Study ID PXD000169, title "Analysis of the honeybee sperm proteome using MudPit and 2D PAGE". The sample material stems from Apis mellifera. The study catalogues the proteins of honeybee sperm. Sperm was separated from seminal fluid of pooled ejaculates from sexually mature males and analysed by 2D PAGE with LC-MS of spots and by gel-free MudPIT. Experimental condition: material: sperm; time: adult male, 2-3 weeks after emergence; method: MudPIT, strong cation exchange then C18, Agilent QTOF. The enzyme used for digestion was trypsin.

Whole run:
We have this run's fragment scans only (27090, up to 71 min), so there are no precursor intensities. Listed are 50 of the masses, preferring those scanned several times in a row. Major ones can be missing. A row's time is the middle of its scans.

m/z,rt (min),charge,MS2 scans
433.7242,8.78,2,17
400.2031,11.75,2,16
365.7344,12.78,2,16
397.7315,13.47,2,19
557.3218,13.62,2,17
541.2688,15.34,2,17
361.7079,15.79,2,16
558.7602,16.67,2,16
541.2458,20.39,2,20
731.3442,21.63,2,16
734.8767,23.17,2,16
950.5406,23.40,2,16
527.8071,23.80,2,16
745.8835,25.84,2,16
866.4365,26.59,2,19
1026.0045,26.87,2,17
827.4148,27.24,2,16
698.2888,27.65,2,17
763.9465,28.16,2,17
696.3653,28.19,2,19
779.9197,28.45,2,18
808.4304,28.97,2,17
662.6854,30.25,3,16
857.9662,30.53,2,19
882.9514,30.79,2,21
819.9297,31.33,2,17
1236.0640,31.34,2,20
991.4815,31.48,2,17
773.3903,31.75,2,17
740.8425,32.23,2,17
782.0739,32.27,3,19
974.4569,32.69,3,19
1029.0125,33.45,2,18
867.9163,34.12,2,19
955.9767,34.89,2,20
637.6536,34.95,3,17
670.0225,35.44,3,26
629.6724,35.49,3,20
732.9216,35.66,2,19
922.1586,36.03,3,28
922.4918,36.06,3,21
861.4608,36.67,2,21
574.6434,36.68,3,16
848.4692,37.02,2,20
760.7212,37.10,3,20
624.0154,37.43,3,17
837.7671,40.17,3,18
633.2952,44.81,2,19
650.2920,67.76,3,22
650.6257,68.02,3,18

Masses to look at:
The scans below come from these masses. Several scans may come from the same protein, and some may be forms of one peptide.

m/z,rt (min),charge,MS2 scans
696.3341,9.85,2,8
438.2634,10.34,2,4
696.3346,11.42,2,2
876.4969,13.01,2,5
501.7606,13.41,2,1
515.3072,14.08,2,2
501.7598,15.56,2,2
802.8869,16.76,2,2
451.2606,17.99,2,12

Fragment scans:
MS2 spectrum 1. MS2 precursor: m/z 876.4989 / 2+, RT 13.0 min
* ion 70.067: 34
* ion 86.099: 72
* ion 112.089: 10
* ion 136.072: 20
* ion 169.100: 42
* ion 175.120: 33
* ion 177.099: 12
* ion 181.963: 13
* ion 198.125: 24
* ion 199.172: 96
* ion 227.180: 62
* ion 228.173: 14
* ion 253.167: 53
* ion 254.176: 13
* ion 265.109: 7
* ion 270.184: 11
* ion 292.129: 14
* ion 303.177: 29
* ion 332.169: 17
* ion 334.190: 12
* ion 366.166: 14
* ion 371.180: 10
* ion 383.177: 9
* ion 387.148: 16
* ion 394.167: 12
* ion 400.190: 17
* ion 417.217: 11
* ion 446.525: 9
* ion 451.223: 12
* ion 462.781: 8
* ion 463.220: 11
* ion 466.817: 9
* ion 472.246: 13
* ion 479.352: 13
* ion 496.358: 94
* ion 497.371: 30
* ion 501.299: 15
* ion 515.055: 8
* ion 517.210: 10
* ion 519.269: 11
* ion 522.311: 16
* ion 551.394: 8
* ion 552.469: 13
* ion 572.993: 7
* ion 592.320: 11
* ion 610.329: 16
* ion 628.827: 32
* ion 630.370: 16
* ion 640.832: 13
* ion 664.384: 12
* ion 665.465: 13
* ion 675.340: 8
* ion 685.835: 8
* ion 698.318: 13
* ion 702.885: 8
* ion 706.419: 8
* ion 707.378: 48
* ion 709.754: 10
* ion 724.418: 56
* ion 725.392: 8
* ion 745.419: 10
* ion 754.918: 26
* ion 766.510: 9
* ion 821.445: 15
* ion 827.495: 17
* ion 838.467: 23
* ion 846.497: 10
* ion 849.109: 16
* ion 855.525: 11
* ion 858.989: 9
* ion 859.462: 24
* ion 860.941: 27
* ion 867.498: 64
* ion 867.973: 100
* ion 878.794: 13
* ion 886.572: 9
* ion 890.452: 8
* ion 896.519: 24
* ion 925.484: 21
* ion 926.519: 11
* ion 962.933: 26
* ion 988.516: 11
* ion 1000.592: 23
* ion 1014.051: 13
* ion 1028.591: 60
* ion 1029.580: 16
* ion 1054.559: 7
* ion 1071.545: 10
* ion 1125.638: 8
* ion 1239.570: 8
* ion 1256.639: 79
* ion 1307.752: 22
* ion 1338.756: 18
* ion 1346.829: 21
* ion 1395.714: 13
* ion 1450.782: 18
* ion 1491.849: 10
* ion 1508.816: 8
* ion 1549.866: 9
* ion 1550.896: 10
Candidates, best first: {"IIIRPAYSNPPINGAR": 0.99}
Peak labels: 175.120 y1, 303.177 y3, 417.217 y4, 724.418 y7, 838.467 y8, 925.484 y9, 1256.639 y12, 628.827 y12++, 227.180 b2, 496.358 b4, 827.495 b7, 1028.591 b9, 1125.638 b10, 725.392 b13++, 400.190 y4-NH3, 610.329 y6-NH3, 707.378 y7-NH3, 821.445 y8-NH3, 1071.545 y10-NH3, 1239.570 y12-NH3, 1395.714 y13-NH3, 1508.816 y14-NH3, 754.918 y14-NH3++, 479.352 b4-NH3, 896.519 b8-H2O, 745.419 b14-NH3++, 1000.592 a9, 867.498 precursor-H2O++, 867.973 precursor-NH3++, 169.100 internal PA, 70.067 imm(P), 86.099 imm(L/I), 112.089 imm(R-NH3), 1029.580 b9 13C

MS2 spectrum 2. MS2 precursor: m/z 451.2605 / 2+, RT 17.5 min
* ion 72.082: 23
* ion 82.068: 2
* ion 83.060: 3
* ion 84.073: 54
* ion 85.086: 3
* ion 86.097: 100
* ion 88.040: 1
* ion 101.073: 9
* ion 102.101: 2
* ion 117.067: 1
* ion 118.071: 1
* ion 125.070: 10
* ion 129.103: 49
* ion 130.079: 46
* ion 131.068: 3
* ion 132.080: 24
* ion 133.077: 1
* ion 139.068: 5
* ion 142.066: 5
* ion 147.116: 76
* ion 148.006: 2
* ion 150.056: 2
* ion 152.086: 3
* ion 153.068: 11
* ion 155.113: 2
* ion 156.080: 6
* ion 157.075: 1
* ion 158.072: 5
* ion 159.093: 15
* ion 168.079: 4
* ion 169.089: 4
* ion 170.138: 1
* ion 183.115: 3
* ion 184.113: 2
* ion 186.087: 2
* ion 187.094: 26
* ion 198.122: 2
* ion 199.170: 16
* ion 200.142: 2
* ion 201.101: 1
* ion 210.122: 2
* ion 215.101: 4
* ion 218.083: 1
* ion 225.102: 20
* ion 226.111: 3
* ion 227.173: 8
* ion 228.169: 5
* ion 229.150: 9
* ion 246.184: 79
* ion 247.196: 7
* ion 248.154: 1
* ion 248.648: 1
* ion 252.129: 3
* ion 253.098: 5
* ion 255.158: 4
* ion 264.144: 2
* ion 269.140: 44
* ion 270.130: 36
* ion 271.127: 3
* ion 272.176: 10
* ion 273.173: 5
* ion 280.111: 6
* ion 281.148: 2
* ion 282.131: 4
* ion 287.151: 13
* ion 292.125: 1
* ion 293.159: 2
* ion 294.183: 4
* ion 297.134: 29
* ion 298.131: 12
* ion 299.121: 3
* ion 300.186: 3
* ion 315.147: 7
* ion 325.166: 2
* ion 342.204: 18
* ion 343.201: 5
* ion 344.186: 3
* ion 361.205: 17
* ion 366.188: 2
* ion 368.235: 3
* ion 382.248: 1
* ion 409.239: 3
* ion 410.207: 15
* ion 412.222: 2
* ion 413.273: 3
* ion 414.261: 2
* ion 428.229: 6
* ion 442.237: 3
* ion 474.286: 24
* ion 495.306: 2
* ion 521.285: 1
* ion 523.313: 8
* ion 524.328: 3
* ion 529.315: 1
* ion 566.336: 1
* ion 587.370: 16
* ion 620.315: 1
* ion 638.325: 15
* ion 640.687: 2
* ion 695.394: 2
Candidates, best first: {"QWLIDVK": 0.98}
Peak labels: 147.116 y1, 246.184 y2, 361.205 y3, 474.286 y4, 587.370 y5, 294.183 y5++, 315.147 b2, 428.229 b3, 129.103 y1-H2O, 228.169 y2-H2O, 229.150 y2-NH3, 343.201 y3-H2O, 344.186 y3-NH3, 297.134 b2-H2O, 410.207 b3-H2O, 523.313 b4-H2O, 638.325 b5-H2O, 101.073 a1, 287.151 a2, 215.101 internal DV, 227.173 internal LI, 342.204 internal LID, 72.082 imm(V), 86.097 imm(L/I), 88.040 imm(D), 159.093 imm(W)

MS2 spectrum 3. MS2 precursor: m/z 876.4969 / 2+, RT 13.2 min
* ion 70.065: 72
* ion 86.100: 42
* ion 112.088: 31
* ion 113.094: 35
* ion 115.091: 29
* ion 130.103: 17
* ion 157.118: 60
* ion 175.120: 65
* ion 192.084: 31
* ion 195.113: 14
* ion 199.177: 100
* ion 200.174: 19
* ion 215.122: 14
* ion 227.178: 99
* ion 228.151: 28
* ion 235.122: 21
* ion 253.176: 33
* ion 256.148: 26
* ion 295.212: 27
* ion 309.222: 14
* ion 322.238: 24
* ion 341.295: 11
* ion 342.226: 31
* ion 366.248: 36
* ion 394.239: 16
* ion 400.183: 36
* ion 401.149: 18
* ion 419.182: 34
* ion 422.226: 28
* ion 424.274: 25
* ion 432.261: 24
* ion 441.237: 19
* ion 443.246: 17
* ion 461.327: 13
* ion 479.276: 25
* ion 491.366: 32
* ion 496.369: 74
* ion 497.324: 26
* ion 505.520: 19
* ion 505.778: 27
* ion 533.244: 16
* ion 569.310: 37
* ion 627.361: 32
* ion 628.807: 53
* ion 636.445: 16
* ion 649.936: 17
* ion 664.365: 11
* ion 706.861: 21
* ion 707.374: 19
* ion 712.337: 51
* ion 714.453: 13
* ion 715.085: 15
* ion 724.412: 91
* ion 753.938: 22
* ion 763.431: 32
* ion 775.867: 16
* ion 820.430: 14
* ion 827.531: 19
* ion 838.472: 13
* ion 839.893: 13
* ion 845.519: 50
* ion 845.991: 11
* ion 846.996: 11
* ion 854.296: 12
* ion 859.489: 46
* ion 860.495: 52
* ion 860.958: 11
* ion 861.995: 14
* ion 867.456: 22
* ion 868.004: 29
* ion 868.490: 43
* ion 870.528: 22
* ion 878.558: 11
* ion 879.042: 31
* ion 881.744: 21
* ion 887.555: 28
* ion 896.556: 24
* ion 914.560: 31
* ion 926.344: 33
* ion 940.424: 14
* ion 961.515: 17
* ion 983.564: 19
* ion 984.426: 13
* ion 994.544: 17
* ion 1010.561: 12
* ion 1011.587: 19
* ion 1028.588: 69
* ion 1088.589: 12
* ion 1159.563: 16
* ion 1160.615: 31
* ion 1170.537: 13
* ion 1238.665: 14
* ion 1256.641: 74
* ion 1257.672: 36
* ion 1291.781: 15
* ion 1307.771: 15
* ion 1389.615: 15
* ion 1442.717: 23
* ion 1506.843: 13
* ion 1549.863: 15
Same precursor as scan 1 and at about the same time. Shared peaks include scan 1's b2, b4, b9, y1, y7, y8 and y12.
Candidates, best first: {"IIIRPAYSNPPINGAR": 0.99}
Peak labels: 175.120 y1, 627.361 y6, 724.412 y7, 838.472 y8, 1088.589 y10, 1159.563 y11, 1256.641 y12, 628.807 y12++, 706.861 y13++, 763.431 y14++, 227.178 b2, 496.369 b4, 827.531 b7, 914.560 b8, 1028.588 b9, 1506.843 b14, 753.938 b14++, 228.151 y2-H2O, 400.183 y4-NH3, 707.374 y7-NH3, 1238.665 y12-H2O, 322.238 b3-H2O, 896.556 b8-H2O, 1010.561 b9-H2O, 1011.587 b9-NH3, 505.778 b9-H2O++, 86.100 a1, 199.177 a2, 868.004 precursor-NH3++, 195.113 internal PP, 533.244 internal PAYSN, 70.065 imm(P), 112.088 imm(R-NH3)

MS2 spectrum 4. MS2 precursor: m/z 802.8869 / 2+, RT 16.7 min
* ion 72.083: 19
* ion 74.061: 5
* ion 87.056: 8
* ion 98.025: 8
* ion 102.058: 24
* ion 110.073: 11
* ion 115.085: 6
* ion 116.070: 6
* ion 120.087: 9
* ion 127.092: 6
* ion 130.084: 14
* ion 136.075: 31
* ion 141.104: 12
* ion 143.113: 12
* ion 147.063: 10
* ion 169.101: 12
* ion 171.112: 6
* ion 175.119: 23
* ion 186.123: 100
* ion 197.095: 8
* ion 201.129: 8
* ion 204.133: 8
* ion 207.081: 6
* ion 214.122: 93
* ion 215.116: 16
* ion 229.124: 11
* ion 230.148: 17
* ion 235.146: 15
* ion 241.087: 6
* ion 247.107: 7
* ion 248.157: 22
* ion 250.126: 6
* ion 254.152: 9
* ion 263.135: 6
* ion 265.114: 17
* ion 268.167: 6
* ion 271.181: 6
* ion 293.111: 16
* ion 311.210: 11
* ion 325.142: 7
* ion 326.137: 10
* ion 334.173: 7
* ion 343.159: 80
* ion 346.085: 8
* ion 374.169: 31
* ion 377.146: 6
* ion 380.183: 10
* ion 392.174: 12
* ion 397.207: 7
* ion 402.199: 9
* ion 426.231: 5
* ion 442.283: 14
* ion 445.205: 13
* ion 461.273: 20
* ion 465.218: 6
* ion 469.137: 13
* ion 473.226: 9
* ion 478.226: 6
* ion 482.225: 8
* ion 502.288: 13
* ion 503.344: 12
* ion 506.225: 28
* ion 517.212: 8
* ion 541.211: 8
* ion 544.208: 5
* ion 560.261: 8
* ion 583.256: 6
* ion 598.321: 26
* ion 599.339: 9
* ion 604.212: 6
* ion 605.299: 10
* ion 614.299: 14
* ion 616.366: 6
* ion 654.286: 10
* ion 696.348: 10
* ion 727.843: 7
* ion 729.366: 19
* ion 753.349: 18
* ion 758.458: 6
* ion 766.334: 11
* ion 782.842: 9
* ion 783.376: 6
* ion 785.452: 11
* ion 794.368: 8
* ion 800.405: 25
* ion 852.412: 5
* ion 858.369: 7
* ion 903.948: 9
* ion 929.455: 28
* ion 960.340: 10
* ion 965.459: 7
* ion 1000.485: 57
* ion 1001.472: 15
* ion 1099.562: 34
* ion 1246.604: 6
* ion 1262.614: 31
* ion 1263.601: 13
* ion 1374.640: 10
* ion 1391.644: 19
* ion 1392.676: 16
Candidates, best first: {"NVEYVAEAMHNVTK": 0.99}
Peak labels: 248.157 y2, 461.273 y4, 598.321 y5, 729.366 y6, 800.405 y7, 929.455 y8, 465.218 y8++, 1000.485 y9, 1099.562 y10, 1262.614 y11, 1391.644 y12, 696.348 y12++, 214.122 b2, 343.159 b3, 506.225 b4, 605.299 b5, 130.084 y1-NH3, 230.148 y2-H2O, 783.376 y7-NH3, 1374.640 y12-NH3, 197.095 b2-NH3, 325.142 b3-H2O, 326.137 b3-NH3, 858.369 b8-H2O, 87.056 a1, 186.123 a2, 478.226 a4, 794.368 precursor-NH3++, 171.112 internal VA, 235.146 internal YV-CO, 263.135 internal YV, 265.114 internal EY-CO, 293.111 internal EY, 334.173 internal YVA, 374.169 internal VEY-H2O, 392.174 internal VEY, 72.083 imm(V), 74.061 imm(T), 110.073 imm(H), 136.075 imm(Y), 1001.472 y9 13C, 1263.601 y11 13C

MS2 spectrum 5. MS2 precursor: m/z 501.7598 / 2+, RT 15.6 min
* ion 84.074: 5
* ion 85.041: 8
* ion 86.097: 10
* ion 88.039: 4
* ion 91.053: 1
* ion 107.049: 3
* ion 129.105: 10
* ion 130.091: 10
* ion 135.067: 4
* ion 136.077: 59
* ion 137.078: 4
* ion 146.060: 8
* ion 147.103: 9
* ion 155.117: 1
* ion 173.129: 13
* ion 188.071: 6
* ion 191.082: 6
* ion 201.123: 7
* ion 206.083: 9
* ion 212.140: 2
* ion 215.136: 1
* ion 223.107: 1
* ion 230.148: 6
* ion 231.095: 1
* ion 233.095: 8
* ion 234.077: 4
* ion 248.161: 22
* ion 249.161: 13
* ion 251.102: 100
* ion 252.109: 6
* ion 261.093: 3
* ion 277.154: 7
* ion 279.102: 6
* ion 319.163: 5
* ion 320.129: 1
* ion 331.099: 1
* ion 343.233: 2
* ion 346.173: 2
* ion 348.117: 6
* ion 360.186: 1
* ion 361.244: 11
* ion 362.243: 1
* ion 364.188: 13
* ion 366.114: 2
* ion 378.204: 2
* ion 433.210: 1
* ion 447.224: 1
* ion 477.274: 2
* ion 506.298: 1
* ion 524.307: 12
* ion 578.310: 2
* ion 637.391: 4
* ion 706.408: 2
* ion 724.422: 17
Candidates, best first: {"DYSIYLTK": 0.95}
Peak labels: 248.161 y2, 361.244 y3, 524.307 y4, 637.391 y5, 724.422 y6, 129.105 y1-H2O, 230.148 y2-H2O, 343.233 y3-H2O, 506.298 y4-H2O, 706.408 y6-H2O, 348.117 b3-H2O, 88.039 a1, 251.102 a2, 173.129 internal SI-CO, 201.123 internal SI, 215.136 internal LT, 249.161 internal IY-CO, 277.154 internal IY, 346.173 internal YSI-H2O, 360.186 internal YLT-H2O, 364.188 internal YSI, 378.204 internal YLT, 477.274 internal SIYL, 86.097 imm(L/I), 136.077 imm(Y), 137.078 imm(Y) 13C, 252.109 a2 13C, 362.243 y3 13C

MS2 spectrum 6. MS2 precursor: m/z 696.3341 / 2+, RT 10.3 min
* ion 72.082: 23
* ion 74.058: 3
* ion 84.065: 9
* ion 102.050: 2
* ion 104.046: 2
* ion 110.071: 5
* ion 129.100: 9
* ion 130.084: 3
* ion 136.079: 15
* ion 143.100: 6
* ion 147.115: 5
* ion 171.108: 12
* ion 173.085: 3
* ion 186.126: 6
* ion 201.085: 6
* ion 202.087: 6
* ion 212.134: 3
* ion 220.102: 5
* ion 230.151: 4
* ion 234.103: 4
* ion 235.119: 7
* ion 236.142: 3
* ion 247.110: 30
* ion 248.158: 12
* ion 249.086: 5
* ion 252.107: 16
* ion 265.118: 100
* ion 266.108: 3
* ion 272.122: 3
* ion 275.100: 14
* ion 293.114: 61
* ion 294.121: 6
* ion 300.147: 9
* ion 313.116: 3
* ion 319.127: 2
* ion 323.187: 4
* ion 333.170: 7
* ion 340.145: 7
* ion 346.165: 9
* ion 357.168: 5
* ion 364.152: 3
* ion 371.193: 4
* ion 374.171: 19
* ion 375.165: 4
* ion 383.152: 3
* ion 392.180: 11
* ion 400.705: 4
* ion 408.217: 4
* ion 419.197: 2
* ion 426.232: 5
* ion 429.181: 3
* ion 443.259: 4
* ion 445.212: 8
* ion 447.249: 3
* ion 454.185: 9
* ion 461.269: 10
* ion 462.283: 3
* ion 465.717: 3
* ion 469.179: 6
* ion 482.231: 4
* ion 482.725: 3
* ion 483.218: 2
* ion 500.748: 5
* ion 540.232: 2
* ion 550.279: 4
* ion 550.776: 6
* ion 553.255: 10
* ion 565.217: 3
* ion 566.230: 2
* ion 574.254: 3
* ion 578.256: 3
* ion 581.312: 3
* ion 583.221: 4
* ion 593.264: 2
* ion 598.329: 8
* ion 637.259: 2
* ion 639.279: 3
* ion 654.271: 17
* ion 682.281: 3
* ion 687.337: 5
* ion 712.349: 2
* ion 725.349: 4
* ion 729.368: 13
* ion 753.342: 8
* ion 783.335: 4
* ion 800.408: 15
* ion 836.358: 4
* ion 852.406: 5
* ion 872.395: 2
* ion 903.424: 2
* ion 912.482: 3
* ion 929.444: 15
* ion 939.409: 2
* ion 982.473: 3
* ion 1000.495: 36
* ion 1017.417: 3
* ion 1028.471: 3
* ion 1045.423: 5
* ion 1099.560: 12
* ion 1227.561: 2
Relative to scan 4, the neutral mass is about 213.11 Da lighter. Recurring here: scan 4's y2, y4, y5, y6, y7, y8, y9 and y10. Shifted by that mass: scan 4's b4 to 293.114 (b2 here).
Candidates, best first: {"EYVAEAMHNVTK": 0.99}
Peak labels: 147.115 y1, 248.158 y2, 461.269 y4, 598.329 y5, 729.368 y6, 800.408 y7, 400.705 y7++, 929.444 y8, 1000.495 y9, 500.748 y9++, 1099.560 y10, 550.279 y10++, 293.114 b2, 392.180 b3, 1045.423 b9, 129.100 y1-H2O, 130.084 y1-NH3, 230.151 y2-H2O, 443.259 y4-H2O, 581.312 y5-NH3, 712.349 y6-NH3, 982.473 y9-H2O, 275.100 b2-H2O, 374.171 b3-H2O, 445.212 b4-H2O, 574.254 b5-H2O, 1227.561 b11-H2O, 265.118 a2, 687.337 precursor-H2O++, 171.108 internal VA, 201.085 internal AE, 252.107 internal HN, 272.122 internal AEA, 340.145 internal AMH, 371.193 internal VAEA, 383.152 internal MHN, 454.185 internal AMHN, 469.179 internal EAMH, 72.082 imm(V), 74.058 imm(T), 110.071 imm(H), 294.121 b2 13C

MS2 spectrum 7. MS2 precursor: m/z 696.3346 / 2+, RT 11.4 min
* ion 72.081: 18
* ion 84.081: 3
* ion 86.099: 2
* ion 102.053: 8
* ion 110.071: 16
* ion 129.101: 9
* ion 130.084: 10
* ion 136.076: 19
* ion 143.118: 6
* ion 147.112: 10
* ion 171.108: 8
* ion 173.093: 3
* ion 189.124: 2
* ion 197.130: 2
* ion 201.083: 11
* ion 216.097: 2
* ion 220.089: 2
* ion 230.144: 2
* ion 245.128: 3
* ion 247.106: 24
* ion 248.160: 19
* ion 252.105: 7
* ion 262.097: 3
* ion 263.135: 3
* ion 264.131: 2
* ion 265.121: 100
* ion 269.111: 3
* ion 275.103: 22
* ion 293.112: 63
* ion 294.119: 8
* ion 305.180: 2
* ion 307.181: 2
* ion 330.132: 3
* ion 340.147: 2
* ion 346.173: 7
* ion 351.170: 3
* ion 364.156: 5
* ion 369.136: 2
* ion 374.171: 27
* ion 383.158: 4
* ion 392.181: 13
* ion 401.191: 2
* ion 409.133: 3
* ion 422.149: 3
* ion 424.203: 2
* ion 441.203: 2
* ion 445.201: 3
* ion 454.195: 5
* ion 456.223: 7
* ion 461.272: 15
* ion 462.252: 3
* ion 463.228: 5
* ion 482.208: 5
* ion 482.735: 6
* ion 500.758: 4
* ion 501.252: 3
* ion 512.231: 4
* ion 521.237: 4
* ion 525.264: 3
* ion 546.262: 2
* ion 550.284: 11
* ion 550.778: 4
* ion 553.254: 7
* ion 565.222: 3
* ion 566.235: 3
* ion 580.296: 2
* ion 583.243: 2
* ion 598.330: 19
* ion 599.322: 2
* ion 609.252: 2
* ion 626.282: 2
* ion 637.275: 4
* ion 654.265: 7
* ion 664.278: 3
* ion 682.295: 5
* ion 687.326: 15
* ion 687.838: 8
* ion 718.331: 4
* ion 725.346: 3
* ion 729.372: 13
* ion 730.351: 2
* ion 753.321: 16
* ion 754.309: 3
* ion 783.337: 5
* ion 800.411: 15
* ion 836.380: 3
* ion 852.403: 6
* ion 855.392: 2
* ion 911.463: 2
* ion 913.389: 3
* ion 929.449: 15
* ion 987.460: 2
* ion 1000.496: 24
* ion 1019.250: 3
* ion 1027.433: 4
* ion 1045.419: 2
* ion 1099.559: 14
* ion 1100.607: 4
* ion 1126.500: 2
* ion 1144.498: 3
Same precursor as scan 6. Shared peaks include scan 6's y5, y6, y7, y8, y9, y9++, y10 and y10++.
Candidates, best first: {"EYVAEAMHNVTK": 0.99}
Peak labels: 147.112 y1, 248.160 y2, 461.272 y4, 598.330 y5, 729.372 y6, 800.411 y7, 929.449 y8, 1000.496 y9, 500.758 y9++, 1099.559 y10, 550.284 y10++, 293.112 b2, 392.181 b3, 463.228 b4, 1045.419 b9, 1144.498 b10, 129.101 y1-H2O, 130.084 y1-NH3, 230.144 y2-H2O, 456.223 y8-H2O++, 275.103 b2-H2O, 374.171 b3-H2O, 445.201 b4-H2O, 913.389 b8-H2O, 1027.433 b9-H2O, 1126.500 b10-H2O, 102.053 a1, 265.121 a2, 687.326 precursor-H2O++, 173.093 internal AE-CO, 201.083 internal AE, 252.105 internal HN, 263.135 internal YV, 269.111 internal MH, 340.147 internal AMH, 72.081 imm(V), 84.081 imm(K-NH3), 110.071 imm(H), 136.076 imm(Y), 294.119 b2 13C, 501.252 y9++ 13C, 550.778 y10++ 13C, 599.322 y5 13C, 687.838 precursor-H2O++ 13C

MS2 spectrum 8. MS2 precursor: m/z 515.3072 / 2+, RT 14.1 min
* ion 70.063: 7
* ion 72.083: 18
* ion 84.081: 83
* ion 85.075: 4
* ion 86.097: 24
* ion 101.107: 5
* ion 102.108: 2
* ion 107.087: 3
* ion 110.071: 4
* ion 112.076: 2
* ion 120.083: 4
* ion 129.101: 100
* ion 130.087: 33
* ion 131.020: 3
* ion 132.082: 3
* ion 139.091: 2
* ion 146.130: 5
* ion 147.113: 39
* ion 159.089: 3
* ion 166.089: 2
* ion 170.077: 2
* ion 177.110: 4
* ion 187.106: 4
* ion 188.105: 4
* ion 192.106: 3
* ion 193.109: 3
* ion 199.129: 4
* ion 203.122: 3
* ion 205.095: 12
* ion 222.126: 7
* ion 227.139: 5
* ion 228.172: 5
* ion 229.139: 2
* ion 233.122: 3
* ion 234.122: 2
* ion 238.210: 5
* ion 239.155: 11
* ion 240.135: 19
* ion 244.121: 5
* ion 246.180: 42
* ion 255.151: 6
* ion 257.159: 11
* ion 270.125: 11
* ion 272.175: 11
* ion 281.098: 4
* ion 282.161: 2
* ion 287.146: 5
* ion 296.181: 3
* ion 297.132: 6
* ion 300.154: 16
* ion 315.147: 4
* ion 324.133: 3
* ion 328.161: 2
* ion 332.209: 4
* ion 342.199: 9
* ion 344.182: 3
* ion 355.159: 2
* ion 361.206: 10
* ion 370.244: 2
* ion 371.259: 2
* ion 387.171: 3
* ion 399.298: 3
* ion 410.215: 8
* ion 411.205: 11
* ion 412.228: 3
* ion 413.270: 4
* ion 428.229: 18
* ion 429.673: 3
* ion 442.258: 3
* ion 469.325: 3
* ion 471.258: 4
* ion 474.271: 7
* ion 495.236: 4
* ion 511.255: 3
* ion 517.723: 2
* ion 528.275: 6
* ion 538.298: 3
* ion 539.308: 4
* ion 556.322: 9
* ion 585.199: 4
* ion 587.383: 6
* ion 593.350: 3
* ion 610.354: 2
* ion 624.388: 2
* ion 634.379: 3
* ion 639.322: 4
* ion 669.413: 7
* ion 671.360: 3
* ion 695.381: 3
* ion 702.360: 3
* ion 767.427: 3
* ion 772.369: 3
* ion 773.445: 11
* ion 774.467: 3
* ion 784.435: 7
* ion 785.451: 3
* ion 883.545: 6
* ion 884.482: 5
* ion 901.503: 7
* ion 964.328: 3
Against scan 2, the neutral mass is about 128.09 Da heavier. Shared peaks include that scan's y1, y2, y3 and y5. Moved by the same mass: that scan's b3 to 556.322 (b4 here).
Candidates, best first: {"KQWLIDVK": 0.99}
Peak labels: 147.113 y1, 246.180 y2, 361.206 y3, 587.383 y5, 773.445 y6, 901.503 y7, 257.159 b2, 556.322 b4, 669.413 b5, 784.435 b6, 442.258 b7++, 129.101 y1-H2O, 130.087 y1-NH3, 228.172 y2-H2O, 344.182 y3-NH3, 229.139 y4-NH3++, 884.482 y7-NH3, 239.155 b2-H2O, 240.135 b2-NH3, 538.298 b4-H2O, 539.308 b4-NH3, 767.427 b6-NH3, 101.107 a1, 342.199 internal LID, 428.229 internal QWL, 528.275 internal WLID, 72.083 imm(V), 84.081 imm(K-NH3), 86.097 imm(L/I), 159.089 imm(W), 785.451 b6 13C

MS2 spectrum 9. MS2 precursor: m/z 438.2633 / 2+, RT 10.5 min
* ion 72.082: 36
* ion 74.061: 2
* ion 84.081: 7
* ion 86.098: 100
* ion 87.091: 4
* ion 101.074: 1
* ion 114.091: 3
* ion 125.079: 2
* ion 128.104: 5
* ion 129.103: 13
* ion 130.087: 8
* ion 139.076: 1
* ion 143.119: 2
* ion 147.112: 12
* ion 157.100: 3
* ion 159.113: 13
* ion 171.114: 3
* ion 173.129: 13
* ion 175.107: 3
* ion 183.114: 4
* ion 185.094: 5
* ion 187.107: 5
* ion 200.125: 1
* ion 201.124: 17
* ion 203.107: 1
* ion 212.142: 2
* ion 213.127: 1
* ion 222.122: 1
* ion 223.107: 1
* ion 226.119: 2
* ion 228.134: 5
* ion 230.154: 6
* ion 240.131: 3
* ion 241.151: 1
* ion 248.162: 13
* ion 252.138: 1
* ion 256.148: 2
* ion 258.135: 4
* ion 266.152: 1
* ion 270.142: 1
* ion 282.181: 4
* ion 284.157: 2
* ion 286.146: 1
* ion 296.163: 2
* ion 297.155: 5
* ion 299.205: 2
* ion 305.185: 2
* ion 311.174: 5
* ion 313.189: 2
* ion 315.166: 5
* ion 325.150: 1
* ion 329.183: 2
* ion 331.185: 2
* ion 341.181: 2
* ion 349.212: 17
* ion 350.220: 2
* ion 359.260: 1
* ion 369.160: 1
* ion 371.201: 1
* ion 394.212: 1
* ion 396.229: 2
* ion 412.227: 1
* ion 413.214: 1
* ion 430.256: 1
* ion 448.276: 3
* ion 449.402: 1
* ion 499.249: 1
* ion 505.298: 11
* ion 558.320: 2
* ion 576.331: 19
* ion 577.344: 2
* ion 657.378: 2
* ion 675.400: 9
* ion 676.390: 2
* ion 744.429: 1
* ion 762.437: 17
Candidates, best first: {"ISVAGVTTK": 0.99}
Peak labels: 147.112 y1, 248.162 y2, 349.212 y3, 448.276 y4, 505.298 y5, 576.331 y6, 675.400 y7, 762.437 y8, 201.124 b2, 129.103 y1-H2O, 130.087 y1-NH3, 230.154 y2-H2O, 430.256 y4-H2O, 558.320 y6-H2O, 657.378 y7-H2O, 744.429 y8-H2O, 183.114 b2-H2O, 282.181 b3-H2O, 173.129 a2, 143.119 internal VA-CO, 157.100 internal GV, 159.113 internal SV-CO, 171.114 internal VA, 187.107 internal SV, 228.134 internal VAG, 315.166 internal SVAG, 329.183 internal AGVT, 72.082 imm(V), 74.061 imm(T), 84.081 imm(K-NH3), 86.098 imm(L/I), 350.220 y3 13C, 577.344 y6 13C

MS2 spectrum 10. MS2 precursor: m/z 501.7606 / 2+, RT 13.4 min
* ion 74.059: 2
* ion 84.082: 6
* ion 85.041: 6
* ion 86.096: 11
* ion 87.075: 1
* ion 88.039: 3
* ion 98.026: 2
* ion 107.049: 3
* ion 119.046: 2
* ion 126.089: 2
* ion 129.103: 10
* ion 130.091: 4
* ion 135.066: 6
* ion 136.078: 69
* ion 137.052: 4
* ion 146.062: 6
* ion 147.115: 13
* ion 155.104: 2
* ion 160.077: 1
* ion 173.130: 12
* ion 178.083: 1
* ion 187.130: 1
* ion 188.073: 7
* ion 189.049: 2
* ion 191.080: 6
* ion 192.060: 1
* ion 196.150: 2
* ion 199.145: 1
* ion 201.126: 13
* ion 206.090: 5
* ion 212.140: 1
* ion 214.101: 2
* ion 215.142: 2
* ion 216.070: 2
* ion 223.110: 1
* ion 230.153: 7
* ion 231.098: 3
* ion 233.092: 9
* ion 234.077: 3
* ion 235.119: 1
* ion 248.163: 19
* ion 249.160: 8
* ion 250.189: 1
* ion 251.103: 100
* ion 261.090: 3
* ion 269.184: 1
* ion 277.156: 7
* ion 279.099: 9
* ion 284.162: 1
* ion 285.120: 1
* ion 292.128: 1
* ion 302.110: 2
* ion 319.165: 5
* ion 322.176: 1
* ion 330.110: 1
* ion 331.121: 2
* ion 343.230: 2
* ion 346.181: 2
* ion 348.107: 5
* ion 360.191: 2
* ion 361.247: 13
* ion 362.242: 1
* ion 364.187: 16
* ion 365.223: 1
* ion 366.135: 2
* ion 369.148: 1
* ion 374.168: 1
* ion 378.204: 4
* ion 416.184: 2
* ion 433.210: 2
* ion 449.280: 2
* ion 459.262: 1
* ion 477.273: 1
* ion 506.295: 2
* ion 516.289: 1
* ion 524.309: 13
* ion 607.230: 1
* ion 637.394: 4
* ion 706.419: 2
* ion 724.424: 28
The same precursor as scan 5, but 2 min earlier. Shared peaks include scan 5's y2, y3, y4, y5 and y6.
Candidates, best first: {"DYSIYLTK": 0.99}
Peak labels: 147.115 y1, 248.163 y2, 361.247 y3, 524.309 y4, 637.394 y5, 724.424 y6, 279.099 b2, 366.135 b3, 129.103 y1-H2O, 130.091 y1-NH3, 230.153 y2-H2O, 343.230 y3-H2O, 506.295 y4-H2O, 706.419 y6-H2O, 261.090 b2-H2O, 88.039 a1, 251.103 a2, 173.130 internal SI-CO, 201.126 internal SI, 215.142 internal LT, 249.160 internal IY-CO, 277.156 internal IY, 346.181 internal YSI-H2O, 360.191 internal YLT-H2O, 364.187 internal YSI, 378.204 internal YLT, 477.273 internal SIYL, 74.059 imm(T), 84.082 imm(K-NH3), 86.096 imm(L/I), 136.078 imm(Y)

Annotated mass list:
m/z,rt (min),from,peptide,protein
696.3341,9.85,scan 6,EYVAEAMHNVTK,Aspartate aminotransferase (A0A7M7R6C8)
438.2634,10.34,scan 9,ISVAGVTTK,Aspartate aminotransferase (A0A7M7R6C8)
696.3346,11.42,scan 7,EYVAEAMHNVTK,Aspartate aminotransferase (A0A7M7R6C8)
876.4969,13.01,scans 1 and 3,IIIRPAYSNPPINGAR,Aspartate aminotransferase (A0A7M7R6C8)
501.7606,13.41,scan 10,DYSIYLTK,Aspartate aminotransferase (A0A7M7R6C8)
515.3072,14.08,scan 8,KQWLIDVK,Aspartate aminotransferase (A0A7M7R6C8)
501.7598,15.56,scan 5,DYSIYLTK,Aspartate aminotransferase (A0A7M7R6C8)
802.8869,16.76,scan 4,NVEYVAEAMHNVTK,Aspartate aminotransferase (A0A7M7R6C8)
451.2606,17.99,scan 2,QWLIDVK,Aspartate aminotransferase (A0A7M7R6C8)

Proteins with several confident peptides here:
- Scans 1, 2, 3, 4, 5, 6, 7, 8, 9 and 10: 7 peptides of Aspartate aminotransferase (412675, A0A7M7R6C8). These scans cover residues 309-324, 337-344, 396-403 and 407-429 of its 429 residues.